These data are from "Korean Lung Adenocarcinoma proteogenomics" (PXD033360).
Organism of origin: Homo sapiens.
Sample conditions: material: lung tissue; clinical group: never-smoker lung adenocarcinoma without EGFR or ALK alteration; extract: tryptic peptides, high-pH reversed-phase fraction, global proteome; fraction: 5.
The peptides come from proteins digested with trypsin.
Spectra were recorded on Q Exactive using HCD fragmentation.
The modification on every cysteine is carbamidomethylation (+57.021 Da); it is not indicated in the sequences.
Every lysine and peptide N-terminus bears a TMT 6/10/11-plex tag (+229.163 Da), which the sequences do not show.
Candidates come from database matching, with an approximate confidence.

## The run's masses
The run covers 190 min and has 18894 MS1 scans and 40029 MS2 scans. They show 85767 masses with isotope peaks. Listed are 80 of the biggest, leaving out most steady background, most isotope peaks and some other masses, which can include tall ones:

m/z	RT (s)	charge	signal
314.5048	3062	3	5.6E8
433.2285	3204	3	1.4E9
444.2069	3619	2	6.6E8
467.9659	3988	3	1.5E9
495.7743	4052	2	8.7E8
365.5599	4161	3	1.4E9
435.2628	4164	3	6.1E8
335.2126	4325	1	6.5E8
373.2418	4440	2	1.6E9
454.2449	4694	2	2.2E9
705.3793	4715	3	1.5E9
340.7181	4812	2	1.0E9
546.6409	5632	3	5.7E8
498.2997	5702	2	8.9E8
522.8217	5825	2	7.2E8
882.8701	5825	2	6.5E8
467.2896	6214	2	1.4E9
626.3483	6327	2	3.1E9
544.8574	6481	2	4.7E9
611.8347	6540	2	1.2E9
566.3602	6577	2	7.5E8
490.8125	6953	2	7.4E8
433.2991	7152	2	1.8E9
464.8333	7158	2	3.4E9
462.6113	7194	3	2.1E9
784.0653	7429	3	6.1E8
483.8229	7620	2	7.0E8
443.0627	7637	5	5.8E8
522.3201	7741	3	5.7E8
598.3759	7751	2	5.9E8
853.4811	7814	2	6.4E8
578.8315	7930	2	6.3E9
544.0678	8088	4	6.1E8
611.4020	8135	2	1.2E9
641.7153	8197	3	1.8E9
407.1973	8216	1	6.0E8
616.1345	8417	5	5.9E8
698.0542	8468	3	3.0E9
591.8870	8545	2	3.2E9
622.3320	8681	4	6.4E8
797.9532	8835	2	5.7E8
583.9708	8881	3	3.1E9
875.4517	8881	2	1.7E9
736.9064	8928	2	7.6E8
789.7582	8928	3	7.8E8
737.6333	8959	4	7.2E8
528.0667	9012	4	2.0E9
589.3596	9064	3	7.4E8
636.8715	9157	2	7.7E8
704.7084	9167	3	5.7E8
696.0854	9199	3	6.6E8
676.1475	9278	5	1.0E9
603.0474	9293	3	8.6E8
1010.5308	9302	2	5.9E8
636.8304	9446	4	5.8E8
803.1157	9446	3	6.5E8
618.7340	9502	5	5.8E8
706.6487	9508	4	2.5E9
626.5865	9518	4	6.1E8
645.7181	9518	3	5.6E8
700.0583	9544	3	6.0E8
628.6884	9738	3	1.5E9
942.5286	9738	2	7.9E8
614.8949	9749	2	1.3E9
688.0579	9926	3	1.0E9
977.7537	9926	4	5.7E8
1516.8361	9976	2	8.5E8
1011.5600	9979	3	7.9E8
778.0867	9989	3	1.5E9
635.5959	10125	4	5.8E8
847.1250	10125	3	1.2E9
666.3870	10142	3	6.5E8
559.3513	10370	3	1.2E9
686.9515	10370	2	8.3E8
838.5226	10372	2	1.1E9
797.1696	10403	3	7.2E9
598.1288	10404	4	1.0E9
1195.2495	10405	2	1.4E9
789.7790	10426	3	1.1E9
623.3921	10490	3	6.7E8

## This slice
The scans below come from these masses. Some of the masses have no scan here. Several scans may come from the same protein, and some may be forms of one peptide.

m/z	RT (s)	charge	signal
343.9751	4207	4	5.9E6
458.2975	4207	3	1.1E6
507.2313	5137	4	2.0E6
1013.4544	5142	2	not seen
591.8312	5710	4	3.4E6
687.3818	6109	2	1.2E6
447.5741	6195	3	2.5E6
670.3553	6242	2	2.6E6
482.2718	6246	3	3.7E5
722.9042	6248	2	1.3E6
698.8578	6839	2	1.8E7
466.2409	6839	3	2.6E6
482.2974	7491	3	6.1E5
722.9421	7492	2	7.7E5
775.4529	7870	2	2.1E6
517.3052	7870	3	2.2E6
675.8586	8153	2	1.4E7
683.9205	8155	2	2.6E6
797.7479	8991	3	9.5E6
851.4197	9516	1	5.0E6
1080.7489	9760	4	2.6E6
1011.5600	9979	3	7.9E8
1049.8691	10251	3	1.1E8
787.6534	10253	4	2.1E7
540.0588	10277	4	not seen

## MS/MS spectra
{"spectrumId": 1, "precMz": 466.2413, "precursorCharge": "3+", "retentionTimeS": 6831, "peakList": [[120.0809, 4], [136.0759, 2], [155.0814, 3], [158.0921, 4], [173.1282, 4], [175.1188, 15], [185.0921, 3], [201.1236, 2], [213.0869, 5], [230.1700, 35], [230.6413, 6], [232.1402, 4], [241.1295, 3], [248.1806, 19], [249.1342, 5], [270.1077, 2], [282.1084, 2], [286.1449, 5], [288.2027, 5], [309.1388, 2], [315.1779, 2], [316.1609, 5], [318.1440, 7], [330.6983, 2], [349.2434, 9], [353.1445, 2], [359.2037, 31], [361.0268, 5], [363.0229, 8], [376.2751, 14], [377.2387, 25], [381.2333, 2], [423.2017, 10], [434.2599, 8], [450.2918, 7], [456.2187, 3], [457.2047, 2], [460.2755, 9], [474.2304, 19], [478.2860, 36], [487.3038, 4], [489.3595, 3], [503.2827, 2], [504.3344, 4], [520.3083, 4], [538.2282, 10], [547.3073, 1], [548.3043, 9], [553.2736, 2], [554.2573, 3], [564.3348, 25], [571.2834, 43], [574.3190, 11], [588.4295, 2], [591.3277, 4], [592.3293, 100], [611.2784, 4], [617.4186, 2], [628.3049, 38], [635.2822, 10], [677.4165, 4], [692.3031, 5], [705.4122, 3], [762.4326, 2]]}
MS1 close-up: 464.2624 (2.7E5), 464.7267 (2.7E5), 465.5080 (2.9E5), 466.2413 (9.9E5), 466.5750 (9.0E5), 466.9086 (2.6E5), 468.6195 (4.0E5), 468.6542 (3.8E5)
Putative peptide: FTNIGPDTM(+15.99)R (confidence 99%)
From: Fibronectin (FN1, P02751)
Ion assignments:
| m/z | ion |
|---|---|
| 592.3293 | b_3+ |
| 571.2834 | y_5-CH4SO+ |
| 628.3049 | y_6-CH4SO+ |
| 478.2860 | b_2+ |
| 230.1700 | cleaved tag |
| 359.2037 | y_3-CH4SO+ |
| 564.3348 | a_3+ |
| 377.2387 | b_1+ |
| 474.2304 | y_4-CH4SO+ |
| 175.1188 | y_1+ |
| 574.3190 | b_3-H2O+ |
| 538.2282 | y_4+ |
| 423.2017 | y_3+ |
| 635.2822 | y_5+ |
| 460.2755 | b_2-H2O+ |
| 349.2434 | a_1+ |
| 318.1440 | y_5++ |
| 450.2918 | a_2+ |
| 213.0869 | int(PD) |
| 286.1449 | y_5-CH4SO++ |
| 692.3031 | y_6+ |
| 677.4165 | a_4+ |
| 158.0921 | y_1-NH3+ |
| 120.0809 | F immonium |
| 155.0814 | int(GP) |
| 185.0921 | int(PD-CO) |
| 705.4122 | b_4+ |
| 309.1388 | y_5-H2O++ |
| 762.4326 | b_5+ |
| 270.1077 | int(GPD) |

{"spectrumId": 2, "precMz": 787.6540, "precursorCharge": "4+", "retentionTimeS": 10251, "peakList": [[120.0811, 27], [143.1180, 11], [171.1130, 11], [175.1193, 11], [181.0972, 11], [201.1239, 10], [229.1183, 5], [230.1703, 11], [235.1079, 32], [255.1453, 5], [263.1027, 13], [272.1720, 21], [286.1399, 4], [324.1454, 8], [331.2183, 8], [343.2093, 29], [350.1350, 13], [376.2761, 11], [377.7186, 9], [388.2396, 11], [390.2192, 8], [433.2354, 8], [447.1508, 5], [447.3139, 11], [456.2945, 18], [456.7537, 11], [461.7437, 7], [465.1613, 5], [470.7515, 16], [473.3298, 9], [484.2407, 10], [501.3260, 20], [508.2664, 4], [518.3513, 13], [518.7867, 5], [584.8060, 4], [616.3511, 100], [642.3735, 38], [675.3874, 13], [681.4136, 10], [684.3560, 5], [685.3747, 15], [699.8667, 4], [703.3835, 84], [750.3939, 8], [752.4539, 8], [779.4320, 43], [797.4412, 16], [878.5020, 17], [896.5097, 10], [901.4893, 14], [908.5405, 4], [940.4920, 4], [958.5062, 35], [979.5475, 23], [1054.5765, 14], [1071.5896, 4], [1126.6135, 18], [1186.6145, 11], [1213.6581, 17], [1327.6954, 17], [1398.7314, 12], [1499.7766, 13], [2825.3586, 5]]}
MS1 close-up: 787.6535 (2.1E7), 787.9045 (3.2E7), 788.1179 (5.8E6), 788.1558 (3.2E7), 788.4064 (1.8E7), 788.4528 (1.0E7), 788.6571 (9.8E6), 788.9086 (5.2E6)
Putative peptide: TGLDSPTGIDFSDITANSFTVHWIAPR (confidence 99%)
From: Fibronectin (FN1, P02751)
Ion assignments:
| m/z | ion |
|---|---|
| 616.3511 | b_4+ |
| 703.3835 | b_5+ |
| 779.4320 | y_6+ |
| 642.3735 | y_5+ |
| 958.5062 | b_8+ |
| 235.1079 | int(FS) |
| 343.2093 | y_3+ |
| 120.0811 | F immonium |
| 979.5475 | y_8+ |
| 272.1720 | y_2+ |
| 501.3260 | b_3+ |
| 1126.6135 | y_9+ |
| 456.2945 | y_4+ |
| 878.5020 | y_7+ |
| 1213.6581 | y_10+ |
| 1327.6954 | y_11+ |
| 685.3747 | b_5-H2O+ |
| 901.4893 | b_7+ |
| 675.3874 | a_5+ |
| 350.1350 | int(DFS) |
| 1499.7766 | y_13+ |
| 263.1027 | int(DF) |
| 1398.7314 | y_12+ |
| 143.1180 | int(GL-CO) |
| 230.1703 | cleaved tag |
| 388.2396 | b_2+ |
| 171.1130 | int(GL) |
| 1186.6145 | b_10+ |
| 175.1193 | y_1+ |
| 201.1239 | int(TV) |
| 484.2407 | int(PTGID) |
| 473.3298 | a_3+ |
| 331.2183 | b_1+ |
| 324.1454 | int(HW) |
| 750.3939 | y_13++ |
| 390.2192 | y_6++ |
| 255.1453 | y_2-NH3+ |
| 229.1183 | int(LD) |
| 465.1613 | int(DFSD) |
| 1071.5896 | b_9+ |
| 699.8667 | y_12++ |
| 286.1399 | int(GLD) |
| 940.4920 | b_8-H2O+ |
| 508.2664 | int(HWIA) |

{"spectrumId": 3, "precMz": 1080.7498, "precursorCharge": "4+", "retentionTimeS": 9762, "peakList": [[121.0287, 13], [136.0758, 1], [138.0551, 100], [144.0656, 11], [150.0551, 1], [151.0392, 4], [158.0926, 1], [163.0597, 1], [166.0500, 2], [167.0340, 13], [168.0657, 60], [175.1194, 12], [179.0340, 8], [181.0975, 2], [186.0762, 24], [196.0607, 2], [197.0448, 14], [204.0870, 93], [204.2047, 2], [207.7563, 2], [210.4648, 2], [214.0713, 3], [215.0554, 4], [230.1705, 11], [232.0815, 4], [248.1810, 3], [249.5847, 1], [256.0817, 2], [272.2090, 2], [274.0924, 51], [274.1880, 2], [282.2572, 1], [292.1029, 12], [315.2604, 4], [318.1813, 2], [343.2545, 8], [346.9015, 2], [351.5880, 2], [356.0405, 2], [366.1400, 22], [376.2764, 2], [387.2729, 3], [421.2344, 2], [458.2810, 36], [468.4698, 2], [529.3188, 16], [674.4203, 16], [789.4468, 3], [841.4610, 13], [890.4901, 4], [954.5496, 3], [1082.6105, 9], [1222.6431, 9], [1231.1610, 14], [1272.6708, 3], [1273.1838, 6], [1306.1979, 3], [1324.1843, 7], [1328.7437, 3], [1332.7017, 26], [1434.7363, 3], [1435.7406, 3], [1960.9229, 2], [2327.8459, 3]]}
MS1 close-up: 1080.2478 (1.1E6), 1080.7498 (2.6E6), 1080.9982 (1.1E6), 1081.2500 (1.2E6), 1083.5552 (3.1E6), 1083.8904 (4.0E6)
Putative peptide: LDAPTNLQFVNETDSTVLVR carrying about 1858 Da of N-glycan of unsettled composition, taking the precursor as the M+1 isotope peak (confidence 90%)
From: Fibronectin (FN1, P02751)
Ion assignments:
| m/z | ion |
|---|---|
| 138.0551 | ox HexNAc fragment |
| 204.0870 | ox HexNAc |
| 168.0657 | ox HexNAc-2H2O |
| 458.2810 | b_2+ |
| 1332.7017 | Y1++ |
| 186.0762 | ox HexNAc-H2O |
| 366.1400 | ox HexHexNAc |
| 674.4203 | y_6+ |
| 529.3188 | b_3+ |
| 1231.1610 | Y0++ |
| 841.4610 | b_6+ |
| 175.1194 | y_1+ |
| 230.1705 | cleaved tag |
| 144.0656 | ox HexNAc fragment |
| 1082.6105 | b_8+ |
| 343.2545 | b_1+ |
| 315.2604 | a_1+ |
| 890.4901 | y_8+ |
| 954.5496 | b_7+ |
| 1328.7437 | b_10+ |
| 387.2729 | y_3+ |
| 789.4468 | y_7+ |
| 274.1880 | y_2+ |
| 158.0926 | y_1-NH3+ |

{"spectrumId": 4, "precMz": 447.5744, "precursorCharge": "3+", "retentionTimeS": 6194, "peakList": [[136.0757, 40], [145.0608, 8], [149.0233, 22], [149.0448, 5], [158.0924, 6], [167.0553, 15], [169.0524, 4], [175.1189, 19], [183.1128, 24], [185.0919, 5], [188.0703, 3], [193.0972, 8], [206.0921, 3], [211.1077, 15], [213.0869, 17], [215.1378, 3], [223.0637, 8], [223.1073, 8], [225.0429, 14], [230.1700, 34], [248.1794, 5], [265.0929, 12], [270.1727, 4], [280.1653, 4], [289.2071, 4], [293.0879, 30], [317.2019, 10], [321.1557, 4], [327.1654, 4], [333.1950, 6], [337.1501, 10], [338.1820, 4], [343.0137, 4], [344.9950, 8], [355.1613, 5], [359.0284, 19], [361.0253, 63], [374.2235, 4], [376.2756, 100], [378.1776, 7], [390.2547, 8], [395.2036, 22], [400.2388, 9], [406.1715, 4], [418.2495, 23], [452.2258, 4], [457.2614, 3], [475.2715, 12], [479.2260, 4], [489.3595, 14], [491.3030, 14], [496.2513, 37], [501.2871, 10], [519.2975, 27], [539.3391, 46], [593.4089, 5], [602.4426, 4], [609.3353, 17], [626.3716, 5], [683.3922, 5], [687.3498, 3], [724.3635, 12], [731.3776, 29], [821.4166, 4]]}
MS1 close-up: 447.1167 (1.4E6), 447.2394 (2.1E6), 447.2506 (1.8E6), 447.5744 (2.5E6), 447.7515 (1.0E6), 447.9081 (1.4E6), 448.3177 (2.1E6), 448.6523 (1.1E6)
Putative peptide: STTPDITGYR selected as M+1 (confidence 99%)
From: Fibronectin (FN1, P02751)
Ion assignments:
| m/z | ion |
|---|---|
| 136.0757 | Y immonium |
| 496.2513 | y_4+ |
| 230.1700 | cleaved tag |
| 731.3776 | b_5+ |
| 519.2975 | b_3+ |
| 418.2495 | b_2+ |
| 395.2036 | y_3+ |
| 175.1189 | y_1+ |
| 609.3353 | y_5+ |
| 491.3030 | a_3+ |
| 724.3635 | y_6+ |
| 317.2019 | b_1+ |
| 501.2871 | b_3-H2O+ |
| 400.2388 | b_2-H2O+ |
| 390.2547 | a_2+ |
| 378.1776 | y_3-NH3+ |
| 158.0924 | y_1-NH3+ |
| 479.2260 | y_4-NH3+ |
| 321.1557 | y_2-NH3+ |
| 289.2071 | a_1+ |
| 821.4166 | y_7+ |
| 338.1820 | y_2+ |

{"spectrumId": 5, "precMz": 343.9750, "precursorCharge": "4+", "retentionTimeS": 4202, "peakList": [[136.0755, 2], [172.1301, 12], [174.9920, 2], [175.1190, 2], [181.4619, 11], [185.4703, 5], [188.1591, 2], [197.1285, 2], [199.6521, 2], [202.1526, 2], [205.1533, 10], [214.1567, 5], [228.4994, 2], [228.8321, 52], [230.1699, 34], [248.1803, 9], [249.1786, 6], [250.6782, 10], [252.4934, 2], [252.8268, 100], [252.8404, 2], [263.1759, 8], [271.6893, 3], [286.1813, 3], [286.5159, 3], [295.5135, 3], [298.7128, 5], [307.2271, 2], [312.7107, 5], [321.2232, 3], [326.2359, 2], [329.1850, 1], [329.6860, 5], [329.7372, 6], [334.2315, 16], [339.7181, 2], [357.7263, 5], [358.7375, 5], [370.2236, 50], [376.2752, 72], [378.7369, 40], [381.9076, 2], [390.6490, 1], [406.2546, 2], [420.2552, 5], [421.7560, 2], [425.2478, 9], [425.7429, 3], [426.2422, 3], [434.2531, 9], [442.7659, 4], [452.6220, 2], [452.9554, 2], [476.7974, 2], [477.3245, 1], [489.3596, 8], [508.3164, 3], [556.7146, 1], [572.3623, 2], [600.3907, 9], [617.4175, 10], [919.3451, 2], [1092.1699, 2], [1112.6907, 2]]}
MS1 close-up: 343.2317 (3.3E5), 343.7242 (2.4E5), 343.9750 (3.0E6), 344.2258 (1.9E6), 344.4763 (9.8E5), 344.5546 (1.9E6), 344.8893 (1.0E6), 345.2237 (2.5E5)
Putative peptide: RRVDQLK (confidence 95%)
From: Keratin, type II cytoskeletal 1 (KRT1, P04264) (or a close relative), a common contaminant
Ion assignments:
| m/z | ion |
|---|---|
| 252.8268 | b_4+++ |
| 376.2752 | y_1+ |
| 370.2236 | b_4-NH3++ |
| 378.7369 | b_4++ |
| 230.1699 | cleaved tag |
| 181.4619 | b_2+++ |
| 617.4175 | y_3+ |
| 434.2531 | b_5-NH3++ |
| 600.3907 | y_3-NH3+ |
| 489.3596 | y_2+ |
| 263.1759 | b_2-NH3++ |
| 312.7107 | b_3-NH3++ |
| 442.7659 | b_5++ |
| 271.6893 | b_2++ |
| 321.2232 | b_3++ |
| 295.5135 | b_5+++ |
| 339.7181 | precursor-NH3++++ |

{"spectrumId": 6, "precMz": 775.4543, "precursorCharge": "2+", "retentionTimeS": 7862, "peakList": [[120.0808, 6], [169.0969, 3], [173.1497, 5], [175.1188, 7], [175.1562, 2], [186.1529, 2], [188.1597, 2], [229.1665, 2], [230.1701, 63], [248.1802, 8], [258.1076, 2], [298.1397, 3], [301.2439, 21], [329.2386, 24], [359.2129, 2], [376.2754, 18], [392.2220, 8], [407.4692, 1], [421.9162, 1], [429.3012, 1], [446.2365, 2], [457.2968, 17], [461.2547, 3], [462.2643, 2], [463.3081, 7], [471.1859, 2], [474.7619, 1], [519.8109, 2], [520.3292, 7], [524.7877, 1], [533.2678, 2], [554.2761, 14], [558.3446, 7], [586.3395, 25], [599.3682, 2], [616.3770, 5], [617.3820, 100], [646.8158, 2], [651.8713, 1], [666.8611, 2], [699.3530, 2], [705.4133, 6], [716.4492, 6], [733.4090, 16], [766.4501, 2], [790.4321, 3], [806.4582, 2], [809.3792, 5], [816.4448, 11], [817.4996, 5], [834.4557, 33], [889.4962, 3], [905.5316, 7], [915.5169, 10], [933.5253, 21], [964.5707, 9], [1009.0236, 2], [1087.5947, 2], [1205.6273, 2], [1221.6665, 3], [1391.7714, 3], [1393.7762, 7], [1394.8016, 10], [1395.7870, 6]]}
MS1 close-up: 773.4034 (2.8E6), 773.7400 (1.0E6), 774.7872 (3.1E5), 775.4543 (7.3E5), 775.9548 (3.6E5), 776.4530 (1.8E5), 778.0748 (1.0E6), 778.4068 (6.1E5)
Putative peptide: VQEFTVPGSK (confidence 99%)
From: Fibronectin (FN1, P02751)
Ion assignments:
| m/z | ion |
|---|---|
| 617.3820 | y_4+ |
| 230.1701 | cleaved tag |
| 834.4557 | b_5+ |
| 586.3395 | b_3+ |
| 329.2386 | b_1+ |
| 301.2439 | a_1+ |
| 933.5253 | b_6+ |
| 376.2754 | y_1+ |
| 457.2968 | b_2+ |
| 733.4090 | b_4+ |
| 816.4448 | b_5-H2O+ |
| 915.5169 | b_6-H2O+ |
| 964.5707 | y_7+ |
| 558.3446 | a_3+ |
| 463.3081 | y_2+ |
| 520.3292 | y_3+ |
| 905.5316 | a_6+ |
| 705.4133 | a_4+ |
| 120.0808 | F immonium |
| 716.4492 | y_5+ |
| 817.4996 | y_6+ |
| 1221.6665 | y_9+ |
| 806.4582 | a_5+ |
| 258.1076 | int(QE) |
| 1087.5947 | b_8+ |
| 766.4501 | precursor-H2O++ |
| 599.3682 | y_4-H2O+ |
| 429.3012 | a_2+ |

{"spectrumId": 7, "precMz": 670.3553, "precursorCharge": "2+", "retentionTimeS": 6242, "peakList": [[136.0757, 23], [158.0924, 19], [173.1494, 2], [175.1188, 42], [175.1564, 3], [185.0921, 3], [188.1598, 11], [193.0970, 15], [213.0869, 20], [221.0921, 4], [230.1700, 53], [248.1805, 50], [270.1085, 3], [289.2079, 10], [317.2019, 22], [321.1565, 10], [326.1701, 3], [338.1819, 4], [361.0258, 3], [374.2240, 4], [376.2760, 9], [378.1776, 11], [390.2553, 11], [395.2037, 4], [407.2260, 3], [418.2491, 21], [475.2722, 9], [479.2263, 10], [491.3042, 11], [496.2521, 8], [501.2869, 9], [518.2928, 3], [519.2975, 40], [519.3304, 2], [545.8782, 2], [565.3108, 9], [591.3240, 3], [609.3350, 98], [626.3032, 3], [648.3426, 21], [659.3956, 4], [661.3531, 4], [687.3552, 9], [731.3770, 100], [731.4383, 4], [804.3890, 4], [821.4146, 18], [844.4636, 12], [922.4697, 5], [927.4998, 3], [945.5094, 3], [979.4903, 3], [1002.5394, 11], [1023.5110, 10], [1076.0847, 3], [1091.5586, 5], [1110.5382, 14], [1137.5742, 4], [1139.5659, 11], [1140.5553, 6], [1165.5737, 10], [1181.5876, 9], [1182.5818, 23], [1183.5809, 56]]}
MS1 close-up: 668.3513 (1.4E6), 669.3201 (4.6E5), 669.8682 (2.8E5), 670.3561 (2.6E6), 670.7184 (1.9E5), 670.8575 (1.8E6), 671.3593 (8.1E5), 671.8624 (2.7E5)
Putative peptide: STTPDITGYR (confidence 99%)
From: Fibronectin (FN1, P02751)
Ion assignments:
| m/z | ion |
|---|---|
| 731.3770 | b_5+ |
| 609.3350 | y_5+ |
| 230.1700 | cleaved tag |
| 175.1188 | y_1+ |
| 519.2975 | b_3+ |
| 136.0757 | Y immonium |
| 317.2019 | b_1+ |
| 418.2491 | b_2+ |
| 213.0869 | int(PD) |
| 158.0924 | y_1-NH3+ |
| 821.4146 | y_7+ |
| 193.0970 | int(GY-CO) |
| 844.4636 | b_6+ |
| 1002.5394 | b_8+ |
| 491.3042 | a_3+ |
| 390.2553 | a_2+ |
| 378.1776 | y_3-NH3+ |
| 321.1565 | y_2-NH3+ |
| 289.2079 | a_1+ |
| 1023.5110 | y_9+ |
| 479.2263 | y_4-NH3+ |
| 501.2869 | b_3-H2O+ |
| 496.2521 | y_4+ |
| 922.4697 | y_8+ |
| 661.3531 | precursor-H2O++ |
| 338.1819 | y_2+ |
| 221.0921 | int(GY) |
| 804.3890 | y_7-NH3+ |
| 395.2037 | y_3+ |
| 945.5094 | b_7+ |
| 927.4998 | b_7-H2O+ |
| 591.3240 | y_5-H2O+ |
| 326.1701 | int(PDI) |
| 185.0921 | int(PD-CO) |

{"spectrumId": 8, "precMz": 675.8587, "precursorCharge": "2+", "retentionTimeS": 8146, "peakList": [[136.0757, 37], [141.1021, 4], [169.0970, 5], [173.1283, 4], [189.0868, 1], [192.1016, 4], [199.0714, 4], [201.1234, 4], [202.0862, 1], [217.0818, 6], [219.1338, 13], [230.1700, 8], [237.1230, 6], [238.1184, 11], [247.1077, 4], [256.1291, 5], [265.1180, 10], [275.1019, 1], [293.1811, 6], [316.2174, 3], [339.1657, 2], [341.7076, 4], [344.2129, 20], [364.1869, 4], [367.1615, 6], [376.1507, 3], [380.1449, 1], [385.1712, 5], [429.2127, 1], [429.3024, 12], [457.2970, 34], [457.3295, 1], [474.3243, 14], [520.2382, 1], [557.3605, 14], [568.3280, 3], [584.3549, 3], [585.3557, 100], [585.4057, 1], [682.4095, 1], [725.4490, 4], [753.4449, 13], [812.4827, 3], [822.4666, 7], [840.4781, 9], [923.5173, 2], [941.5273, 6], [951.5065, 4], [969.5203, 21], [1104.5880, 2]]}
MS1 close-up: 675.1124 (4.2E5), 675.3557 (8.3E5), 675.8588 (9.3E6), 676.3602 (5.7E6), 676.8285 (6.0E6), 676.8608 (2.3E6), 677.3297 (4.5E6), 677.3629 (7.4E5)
Putative peptide: NLQPASEYTV (confidence 99%)
From: Fibronectin (FN1, P02751)
Ion assignments:
| m/z | ion |
|---|---|
| 585.3557 | b_3+ |
| 136.0757 | Y immonium |
| 457.2970 | b_2+ |
| 969.5203 | b_7+ |
| 344.2129 | b_1+ |
| 557.3605 | a_3+ |
| 753.4449 | b_5+ |
| 219.1338 | y_2+ |
| 429.3024 | a_2+ |
| 238.1184 | int(PAS-H2O) |
| 265.1180 | int(YT) |
| 840.4781 | b_6+ |
| 230.1700 | cleaved tag |
| 822.4666 | b_6-H2O+ |
| 941.5273 | a_7+ |
| 217.0818 | int(SE) |
| 237.1230 | int(YT-CO) |
| 169.0970 | int(PA) |
| 385.1712 | int(PASE) |
| 256.1291 | int(PAS) |
| 725.4490 | a_5+ |
| 199.0714 | int(SE-H2O) |
| 247.1077 | int(YT-H2O) |
| 141.1021 | int(PA-CO) |
| 951.5065 | b_7-H2O+ |
| 201.1234 | y_2-H2O+ |
| 364.1869 | y_3-H2O+ |
| 316.2174 | a_1+ |
| 568.3280 | b_3-NH3+ |
| 812.4827 | a_6+ |
| 682.4095 | b_4+ |
| 380.1449 | int(SEY) |
| 189.0868 | int(SE-CO) |

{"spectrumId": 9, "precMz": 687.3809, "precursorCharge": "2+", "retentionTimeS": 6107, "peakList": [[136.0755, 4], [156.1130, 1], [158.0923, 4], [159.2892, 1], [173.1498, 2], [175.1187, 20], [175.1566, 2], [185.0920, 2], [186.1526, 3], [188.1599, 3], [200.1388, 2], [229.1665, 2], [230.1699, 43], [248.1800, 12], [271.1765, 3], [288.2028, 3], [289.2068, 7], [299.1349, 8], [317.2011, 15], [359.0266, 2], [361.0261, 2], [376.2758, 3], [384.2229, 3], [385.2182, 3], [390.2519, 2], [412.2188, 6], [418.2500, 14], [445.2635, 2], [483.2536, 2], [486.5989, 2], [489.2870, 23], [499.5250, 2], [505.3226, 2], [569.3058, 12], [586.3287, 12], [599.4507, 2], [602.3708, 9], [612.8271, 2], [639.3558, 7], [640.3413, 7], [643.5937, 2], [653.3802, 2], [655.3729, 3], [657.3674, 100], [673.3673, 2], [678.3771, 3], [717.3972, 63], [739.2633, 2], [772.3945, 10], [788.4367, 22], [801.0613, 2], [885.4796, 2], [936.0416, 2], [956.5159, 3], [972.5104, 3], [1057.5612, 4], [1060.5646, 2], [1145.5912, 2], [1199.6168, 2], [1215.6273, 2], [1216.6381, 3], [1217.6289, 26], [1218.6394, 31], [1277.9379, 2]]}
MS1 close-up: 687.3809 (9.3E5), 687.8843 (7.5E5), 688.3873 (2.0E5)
Putative peptide: STAIDAPSNLR (confidence 99%)
From: Fibronectin (FN1, P02751)
Ion assignments:
| m/z | ion |
|---|---|
| 657.3674 | y_6+ |
| 717.3972 | b_5+ |
| 230.1699 | cleaved tag |
| 489.2870 | b_3+ |
| 788.4367 | b_6+ |
| 175.1187 | y_1+ |
| 317.2011 | b_1+ |
| 418.2500 | b_2+ |
| 586.3287 | y_5+ |
| 569.3058 | y_5-NH3+ |
| 772.3945 | y_7+ |
| 602.3708 | b_4+ |
| 299.1349 | int(PSN) |
| 639.3558 | y_6-H2O+ |
| 289.2068 | a_1+ |
| 640.3413 | y_6-NH3+ |
| 412.2188 | int(PSNL) |
| 1057.5612 | y_10+ |
| 158.0923 | y_1-NH3+ |
| 288.2028 | y_2+ |
| 271.1765 | y_2-NH3+ |
| 385.2182 | y_3-NH3+ |
| 972.5104 | b_8+ |
| 956.5159 | y_9+ |
| 678.3771 | precursor-H2O++ |
| 885.4796 | b_7+ |
| 390.2519 | a_2+ |
| 185.0920 | int(PS) |

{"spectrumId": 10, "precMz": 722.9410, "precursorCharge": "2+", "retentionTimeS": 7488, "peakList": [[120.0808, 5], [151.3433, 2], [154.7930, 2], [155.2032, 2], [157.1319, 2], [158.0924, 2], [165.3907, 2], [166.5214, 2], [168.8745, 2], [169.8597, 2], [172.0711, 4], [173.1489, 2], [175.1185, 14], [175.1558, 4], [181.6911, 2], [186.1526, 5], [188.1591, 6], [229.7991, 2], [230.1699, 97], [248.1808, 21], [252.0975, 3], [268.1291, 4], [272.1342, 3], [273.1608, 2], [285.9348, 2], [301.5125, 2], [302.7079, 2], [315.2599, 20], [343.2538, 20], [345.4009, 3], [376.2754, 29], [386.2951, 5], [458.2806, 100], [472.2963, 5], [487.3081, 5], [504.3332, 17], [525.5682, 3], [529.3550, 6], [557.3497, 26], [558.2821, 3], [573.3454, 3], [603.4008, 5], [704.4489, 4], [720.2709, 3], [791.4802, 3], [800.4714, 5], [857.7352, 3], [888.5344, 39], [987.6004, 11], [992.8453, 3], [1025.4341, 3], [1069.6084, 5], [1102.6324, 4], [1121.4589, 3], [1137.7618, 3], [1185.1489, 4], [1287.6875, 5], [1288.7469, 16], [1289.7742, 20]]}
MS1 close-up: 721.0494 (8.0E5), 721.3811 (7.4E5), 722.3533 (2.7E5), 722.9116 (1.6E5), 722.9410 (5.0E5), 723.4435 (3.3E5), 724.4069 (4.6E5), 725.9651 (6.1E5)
Putative peptide: LDVPSTVQK (confidence 99%)
From: Fibronectin (FN1, P02751)
Ion assignments:
| m/z | ion |
|---|---|
| 458.2806 | b_2+ |
| 230.1699 | cleaved tag |
| 888.5344 | y_6+ |
| 376.2754 | y_1+ |
| 557.3497 | b_3+ |
| 315.2599 | a_1+ |
| 343.2538 | b_1+ |
| 504.3332 | y_2+ |
| 987.6004 | y_7+ |
| 529.3550 | a_3+ |
| 603.4008 | y_3+ |
| 487.3081 | y_2-NH3+ |
| 1069.6084 | b_8+ |
| 1102.6324 | y_8+ |
| 704.4489 | y_4+ |
| 791.4802 | y_5+ |

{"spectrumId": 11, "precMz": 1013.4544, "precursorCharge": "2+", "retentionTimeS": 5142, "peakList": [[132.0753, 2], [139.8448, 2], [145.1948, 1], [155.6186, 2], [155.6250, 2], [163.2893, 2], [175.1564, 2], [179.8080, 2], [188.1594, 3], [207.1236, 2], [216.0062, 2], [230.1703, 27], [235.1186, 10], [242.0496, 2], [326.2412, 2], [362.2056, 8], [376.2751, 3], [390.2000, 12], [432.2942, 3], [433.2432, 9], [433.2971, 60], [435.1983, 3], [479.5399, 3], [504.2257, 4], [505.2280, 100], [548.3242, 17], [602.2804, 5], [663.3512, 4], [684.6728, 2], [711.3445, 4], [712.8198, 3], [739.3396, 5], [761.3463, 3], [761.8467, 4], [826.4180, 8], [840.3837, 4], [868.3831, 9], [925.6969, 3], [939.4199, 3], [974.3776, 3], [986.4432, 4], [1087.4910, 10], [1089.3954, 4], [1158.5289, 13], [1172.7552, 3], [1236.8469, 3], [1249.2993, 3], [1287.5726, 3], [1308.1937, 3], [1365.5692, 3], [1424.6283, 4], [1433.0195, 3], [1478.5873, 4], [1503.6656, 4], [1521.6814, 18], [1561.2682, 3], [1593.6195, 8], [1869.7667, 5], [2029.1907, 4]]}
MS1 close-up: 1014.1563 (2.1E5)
Putative peptide: CDPHEATCYDDGK (confidence 99%)
From: Fibronectin (FN1, P02751)
Ion assignments:
| m/z | ion |
|---|---|
| 505.2280 | b_2+ |
| 433.2971 | y_2+ |
| 230.1703 | cleaved tag |
| 1521.6814 | y_11+ |
| 548.3242 | y_3+ |
| 1158.5289 | y_8+ |
| 390.2000 | b_1+ |
| 1087.4910 | y_7+ |
| 235.1186 | int(PH) |
| 868.3831 | b_5+ |
| 1593.6195 | b_11+ |
| 362.2056 | a_1+ |
| 826.4180 | y_5+ |
| 602.2804 | b_3+ |
| 739.3396 | b_4+ |
| 711.3445 | a_4+ |
| 840.3837 | a_5+ |
| 986.4432 | y_6+ |
| 663.3512 | y_4+ |
| 1503.6656 | y_11-H2O+ |
| 761.8467 | y_11++ isotope |
| 1424.6283 | y_10+ |
| 1478.5873 | b_10+ |
| 435.1983 | int(PHEA) |
| 939.4199 | b_6+ |
| 376.2751 | y_1+ |
| 1287.5726 | y_9+ |
| 712.8198 | y_10++ |
| 761.3463 | y_11++ |
| 207.1236 | int(PH-CO) |

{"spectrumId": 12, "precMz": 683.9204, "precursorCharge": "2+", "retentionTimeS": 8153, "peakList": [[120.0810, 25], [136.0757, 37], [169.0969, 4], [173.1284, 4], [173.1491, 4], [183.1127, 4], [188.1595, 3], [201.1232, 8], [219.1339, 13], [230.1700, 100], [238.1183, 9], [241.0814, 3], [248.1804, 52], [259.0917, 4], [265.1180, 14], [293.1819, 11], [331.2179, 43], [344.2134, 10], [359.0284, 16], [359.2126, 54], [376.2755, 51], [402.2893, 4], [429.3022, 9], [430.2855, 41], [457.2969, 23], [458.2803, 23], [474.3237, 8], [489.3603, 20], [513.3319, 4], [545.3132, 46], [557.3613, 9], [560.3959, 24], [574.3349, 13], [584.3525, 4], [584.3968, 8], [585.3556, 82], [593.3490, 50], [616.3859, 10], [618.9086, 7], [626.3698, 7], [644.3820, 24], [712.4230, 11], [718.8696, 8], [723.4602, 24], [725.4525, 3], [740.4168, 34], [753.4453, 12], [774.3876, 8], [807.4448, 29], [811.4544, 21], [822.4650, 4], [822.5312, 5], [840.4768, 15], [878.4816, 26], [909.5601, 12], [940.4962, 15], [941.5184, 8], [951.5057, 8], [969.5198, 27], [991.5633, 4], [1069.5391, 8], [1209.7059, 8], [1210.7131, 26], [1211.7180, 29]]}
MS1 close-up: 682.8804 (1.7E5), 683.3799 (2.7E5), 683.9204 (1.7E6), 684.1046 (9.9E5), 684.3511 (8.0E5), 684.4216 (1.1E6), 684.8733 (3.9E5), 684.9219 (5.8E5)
Putative peptide: EVSVYALK (confidence 99%)
From: Fibronectin (FN1, P02751)
Ion assignments:
| m/z | ion |
|---|---|
| 230.1700 | cleaved tag |
| 359.2126 | b_1+ |
| 376.2755 | y_1+ |
| 545.3132 | b_3+ |
| 331.2179 | a_1+ |
| 430.2855 | a_2+ |
| 136.0757 | Y immonium |
| 807.4448 | b_5+ |
| 878.4816 | b_6+ |
| 560.3959 | y_3+ |
| 644.3820 | b_4+ |
| 723.4602 | y_4+ |
| 458.2803 | b_2+ |
| 489.3603 | y_2+ |
| 909.5601 | y_6+ |
| 616.3859 | a_4+ |
| 626.3698 | b_4-H2O+ |
| 822.5312 | y_5+ |
| 991.5633 | b_7+ |

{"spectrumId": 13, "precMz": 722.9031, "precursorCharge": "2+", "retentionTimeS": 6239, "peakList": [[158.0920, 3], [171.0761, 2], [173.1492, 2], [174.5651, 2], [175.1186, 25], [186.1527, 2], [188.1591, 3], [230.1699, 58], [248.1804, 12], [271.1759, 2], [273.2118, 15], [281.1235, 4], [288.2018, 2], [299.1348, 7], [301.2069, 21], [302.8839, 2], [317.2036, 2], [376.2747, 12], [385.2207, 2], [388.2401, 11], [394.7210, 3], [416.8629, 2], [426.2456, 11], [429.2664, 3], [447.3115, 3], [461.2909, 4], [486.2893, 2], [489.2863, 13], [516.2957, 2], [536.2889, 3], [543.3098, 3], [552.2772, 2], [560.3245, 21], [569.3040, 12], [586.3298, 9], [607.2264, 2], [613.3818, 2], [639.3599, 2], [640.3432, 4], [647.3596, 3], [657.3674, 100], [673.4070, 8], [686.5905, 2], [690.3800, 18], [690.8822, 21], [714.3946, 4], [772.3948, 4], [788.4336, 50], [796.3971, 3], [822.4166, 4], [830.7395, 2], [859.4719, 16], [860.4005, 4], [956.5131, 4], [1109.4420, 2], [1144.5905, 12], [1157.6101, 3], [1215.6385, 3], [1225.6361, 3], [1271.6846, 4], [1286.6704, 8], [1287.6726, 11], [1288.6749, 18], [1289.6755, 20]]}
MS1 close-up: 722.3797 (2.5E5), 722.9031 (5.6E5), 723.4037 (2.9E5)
Against scan 9, this peptide measures about 71.04 Da heavier. The peaks in common include scan 9's y_1+, y_2+, y_5+, y_6+ and y_7+. Shifted by that mass: that scan's b_1+ to 388.2401 (b_2+ here), b_2+ to 489.2863 (b_3+ here), b_3+ to 560.3245 (b_4+ here), b_4+ to 673.4070 (b_5+ here), b_5+ to 788.4336 (b_6+ here).
Putative peptide: ASTAIDAPSNLR (confidence 99%)
From: Fibronectin (FN1, P02751)
Ion assignments:
| m/z | ion |
|---|---|
| 657.3674 | y_6+ |
| 230.1699 | cleaved tag |
| 788.4336 | b_6+ |
| 175.1186 | y_1+ |
| 301.2069 | b_1+ |
| 560.3245 | b_4+ |
| 859.4719 | b_7+ |
| 273.2118 | a_1+ |
| 489.2863 | b_3+ |
| 1144.5905 | y_11+ |
| 569.3040 | y_5-NH3+ |
| 388.2401 | b_2+ |
| 586.3298 | y_5+ |
| 673.4070 | b_5+ |
| 299.1348 | int(PSN) |
| 772.3948 | y_7+ |
| 640.3432 | y_6-NH3+ |
| 461.2909 | a_3+ |
| 281.1235 | int(PSN-H2O) |
| 158.0920 | y_1-NH3+ |
| 271.1759 | y_2-NH3+ |
| 288.2018 | y_2+ |
| 385.2207 | y_3-NH3+ |
| 639.3599 | y_6-H2O+ |

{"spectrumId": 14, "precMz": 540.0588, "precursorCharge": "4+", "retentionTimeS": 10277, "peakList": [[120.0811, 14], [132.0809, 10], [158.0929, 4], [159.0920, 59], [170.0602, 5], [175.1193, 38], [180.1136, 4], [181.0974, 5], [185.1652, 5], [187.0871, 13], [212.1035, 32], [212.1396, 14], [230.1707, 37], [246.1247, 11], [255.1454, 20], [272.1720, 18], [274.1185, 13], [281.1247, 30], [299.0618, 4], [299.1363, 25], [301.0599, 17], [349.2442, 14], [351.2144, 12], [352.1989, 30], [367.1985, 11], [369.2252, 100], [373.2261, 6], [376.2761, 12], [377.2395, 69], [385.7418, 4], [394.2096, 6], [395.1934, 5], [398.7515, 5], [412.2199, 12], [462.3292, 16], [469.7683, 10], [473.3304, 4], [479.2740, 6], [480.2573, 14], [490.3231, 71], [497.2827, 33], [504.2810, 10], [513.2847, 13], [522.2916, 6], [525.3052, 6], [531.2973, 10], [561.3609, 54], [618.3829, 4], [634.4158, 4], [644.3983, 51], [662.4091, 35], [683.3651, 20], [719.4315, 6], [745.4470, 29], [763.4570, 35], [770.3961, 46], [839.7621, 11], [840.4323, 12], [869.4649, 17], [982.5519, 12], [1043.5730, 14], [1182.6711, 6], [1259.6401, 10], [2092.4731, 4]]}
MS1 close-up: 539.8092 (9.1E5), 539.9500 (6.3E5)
Putative peptide: FLATTPNSLLVSWQPPR selected as M+1 (confidence 99%)
From: Fibronectin (FN1, P02751)
Ion assignments:
| m/z | ion |
|---|---|
| 369.2252 | y_3+ |
| 490.3231 | b_2+ |
| 377.2395 | b_1+ |
| 159.0920 | W immonium |
| 561.3609 | b_3+ |
| 644.3983 | b_4-H2O+ |
| 770.3961 | y_6+ |
| 175.1193 | y_1+ |
| 230.1707 | cleaved tag |
| 763.4570 | b_5+ |
| 662.4091 | b_4+ |
| 497.2827 | y_4+ |
| 212.1035 | int(PN) |
| 352.1989 | y_3-NH3+ |
| 281.1247 | int(PNS-H2O) |
| 745.4470 | b_5-H2O+ |
| 299.1363 | int(PNS) |
| 255.1454 | y_2-NH3+ |
| 683.3651 | y_5+ |
| 272.1720 | y_2+ |
| 869.4649 | y_7+ |
| 462.3292 | a_2+ |
| 349.2442 | a_1+ |
| 120.0811 | F immonium |
| 1043.5730 | b_8-H2O+ |
| 480.2573 | y_4-NH3+ |
| 274.1185 | int(SW) |
| 412.2199 | int(PNSL) |
| 351.2144 | y_3-H2O+ |
| 982.5519 | y_8+ |
| 246.1247 | int(SW-CO) |
| 1182.6711 | y_10+ |
| 479.2740 | y_4-H2O+ |
| 525.3052 | int(PNSLL) |
| 634.4158 | a_4+ |
| 158.0929 | y_1-NH3+ |

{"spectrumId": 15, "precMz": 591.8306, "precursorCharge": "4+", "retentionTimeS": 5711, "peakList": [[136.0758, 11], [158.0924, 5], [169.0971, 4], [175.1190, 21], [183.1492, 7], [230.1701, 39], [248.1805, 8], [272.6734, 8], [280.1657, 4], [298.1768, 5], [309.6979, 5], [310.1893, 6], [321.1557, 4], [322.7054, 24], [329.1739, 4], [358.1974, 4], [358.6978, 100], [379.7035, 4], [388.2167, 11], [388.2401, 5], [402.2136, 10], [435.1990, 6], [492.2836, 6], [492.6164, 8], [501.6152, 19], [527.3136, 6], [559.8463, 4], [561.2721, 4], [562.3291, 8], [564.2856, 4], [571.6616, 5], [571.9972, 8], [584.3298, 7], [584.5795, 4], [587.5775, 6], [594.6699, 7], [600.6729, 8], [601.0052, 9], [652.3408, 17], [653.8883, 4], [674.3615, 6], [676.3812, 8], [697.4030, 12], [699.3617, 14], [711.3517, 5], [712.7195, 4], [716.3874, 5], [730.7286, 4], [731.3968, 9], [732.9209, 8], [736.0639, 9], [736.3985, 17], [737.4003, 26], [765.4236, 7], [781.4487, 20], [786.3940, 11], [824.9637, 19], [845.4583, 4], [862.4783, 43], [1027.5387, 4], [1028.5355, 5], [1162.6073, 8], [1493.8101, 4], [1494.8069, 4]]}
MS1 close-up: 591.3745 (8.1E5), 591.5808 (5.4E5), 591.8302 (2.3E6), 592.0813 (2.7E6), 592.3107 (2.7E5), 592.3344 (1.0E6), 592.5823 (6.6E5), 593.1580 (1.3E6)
Putative peptide: TGRGDSPASSKPISINYR (confidence 99%)
From: Fibronectin (FN1, P02751)
Ion assignments:
| m/z | ion |
|---|---|
| 358.6978 | b_5++ |
| 862.4783 | y_7+ |
| 230.1701 | cleaved tag |
| 175.1190 | y_1+ |
| 781.4487 | y_12++ |
| 501.6152 | b_11+++ |
| 824.9637 | y_13++ |
| 652.3408 | y_5+ |
| 699.3617 | b_5-NH3+ |
| 697.4030 | y_10++ |
| 136.0758 | Y immonium |
| 786.3940 | b_6-NH3+ |
| 402.2136 | b_6++ |
| 601.0052 | b_14+++ isotope |
| 732.9209 | y_11++ |
| 272.6734 | b_3++ |
| 600.6729 | b_14+++ |
| 676.3812 | b_16+++ |
| 571.9972 | b_13+++ isotope |
| 765.4236 | y_6+ |
| 584.3298 | b_4-NH3+ |
| 587.5775 | precursor-NH3++++ |
| 527.3136 | b_3-NH3+ |
| 435.1990 | y_3-NH3+ |
| 716.3874 | b_5+ |
| 158.0924 | y_1-NH3+ |
| 388.2401 | b_2+ |
| 298.1768 | int(PIS) |
| 571.6616 | b_13+++ |
| 321.1557 | y_2-NH3+ |
| 280.1657 | int(PIS-H2O) |
| 564.2856 | b_10-H2O++ |
| 653.8883 | y_9++ |
| 730.7286 | b_17+++ |
| 845.4583 | y_7-NH3+ |
| 169.0971 | int(PA) |

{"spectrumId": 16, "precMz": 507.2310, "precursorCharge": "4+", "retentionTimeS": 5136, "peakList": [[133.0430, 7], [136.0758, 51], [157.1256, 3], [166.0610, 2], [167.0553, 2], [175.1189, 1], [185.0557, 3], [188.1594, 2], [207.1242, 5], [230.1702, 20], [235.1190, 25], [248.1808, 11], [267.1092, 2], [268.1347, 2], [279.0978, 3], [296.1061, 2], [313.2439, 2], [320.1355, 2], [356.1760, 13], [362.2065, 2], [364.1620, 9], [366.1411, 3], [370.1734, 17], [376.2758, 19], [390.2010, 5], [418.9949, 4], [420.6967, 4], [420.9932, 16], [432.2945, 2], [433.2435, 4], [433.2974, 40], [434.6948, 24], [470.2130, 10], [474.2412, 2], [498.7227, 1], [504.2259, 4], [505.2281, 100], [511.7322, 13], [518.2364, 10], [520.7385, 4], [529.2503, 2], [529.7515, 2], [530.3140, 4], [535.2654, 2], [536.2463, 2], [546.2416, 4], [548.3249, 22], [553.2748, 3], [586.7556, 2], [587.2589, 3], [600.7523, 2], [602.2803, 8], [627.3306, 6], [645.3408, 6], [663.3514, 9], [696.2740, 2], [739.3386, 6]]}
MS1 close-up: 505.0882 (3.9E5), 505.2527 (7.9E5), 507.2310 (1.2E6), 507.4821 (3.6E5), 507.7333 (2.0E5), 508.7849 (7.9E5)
Same neutral mass as scan 11, in a different charge state and at about the same time. Recurring here: that scan's b_1+, b_2+, b_3+, b_4+, y_1+, y_2+, y_3+ and y_4+.
Putative peptide: CDPHEATCYDDGK (confidence 99%)
From: Fibronectin (FN1, P02751)
Ion assignments:
| m/z | ion |
|---|---|
| 505.2281 | b_2+ |
| 136.0758 | Y immonium |
| 433.2974 | y_2+ |
| 235.1190 | int(PH) |
| 434.6948 | b_5++ |
| 548.3249 | y_3+ |
| 230.1702 | cleaved tag |
| 376.2758 | y_1+ |
| 370.1734 | b_4++ |
| 511.7322 | b_7-H2O++ |
| 470.2130 | b_6++ |
| 663.3514 | y_4+ |
| 364.1620 | int(PHE) |
| 602.2803 | b_3+ |
| 133.0430 | C(cam) immonium |
| 739.3386 | b_4+ |
| 645.3408 | y_4-H2O+ |
| 390.2010 | b_1+ |
| 207.1242 | int(PH-CO) |
| 520.7385 | b_7++ |
| 546.2416 | y_12+++ |
| 530.3140 | y_3-H2O+ |
| 279.0978 | int(YD) |
| 600.7523 | b_8++ |
| 536.2463 | int(PHEAT) |
| 267.1092 | int(HE) |
| 362.2065 | a_1+ |
| 696.2740 | int(PHEATC) |

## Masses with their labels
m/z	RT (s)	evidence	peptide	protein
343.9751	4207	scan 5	RRVDQLK	KRT1 (or a close relative), a contaminant
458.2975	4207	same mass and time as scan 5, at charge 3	RRVDQLK	KRT1 (or a close relative), a contaminant
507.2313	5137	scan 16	CDPHEATCYDDGK	FN1
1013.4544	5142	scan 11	CDPHEATCYDDGK	FN1
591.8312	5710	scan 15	TGRGDSPASSKPISINYR	FN1
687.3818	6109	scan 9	STAIDAPSNLR	FN1
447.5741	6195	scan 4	STTPDITGYR selected as M+1	FN1
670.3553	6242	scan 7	STTPDITGYR	FN1
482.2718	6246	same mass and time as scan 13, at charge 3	ASTAIDAPSNLR	FN1
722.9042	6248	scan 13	ASTAIDAPSNLR	FN1
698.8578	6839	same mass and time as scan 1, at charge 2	FTNIGPDTM(+15.99)R	FN1
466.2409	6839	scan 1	FTNIGPDTM(+15.99)R	FN1
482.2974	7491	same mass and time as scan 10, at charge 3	LDVPSTVQK	FN1
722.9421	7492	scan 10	LDVPSTVQK	FN1
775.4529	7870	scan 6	VQEFTVPGSK	FN1
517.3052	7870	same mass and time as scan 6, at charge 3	VQEFTVPGSK	FN1
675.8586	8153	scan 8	NLQPASEYTV	FN1
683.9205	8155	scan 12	EVSVYALK	FN1
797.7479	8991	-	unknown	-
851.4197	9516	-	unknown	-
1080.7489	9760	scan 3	LDAPTNLQFVNETDSTVLVR with an N-glycan of about 1858 Da, composition not settled, taking the precursor as the M+1 isotope peak	FN1
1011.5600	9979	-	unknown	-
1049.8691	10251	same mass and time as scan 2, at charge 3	TGLDSPTGIDFSDITANSFTVHWIAPR	FN1
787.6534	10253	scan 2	TGLDSPTGIDFSDITANSFTVHWIAPR	FN1
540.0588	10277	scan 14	FLATTPNSLLVSWQPPR selected as M+1	FN1

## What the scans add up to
- Scans 1, 2, 3, 4, 6, 7, 8, 9, 10, 11, 12, 13, 14, 15 and 16: 13 peptides of Fibronectin (FN1, P02751). These scans cover residues 997-1016, 1055-1064, 1198-1207, 1366-1375, 1447-1473, 1582-1591, 1613-1630, 1880-1887, 1990-2018, 2102-2110 and 2379-2391 of its 2477 residues.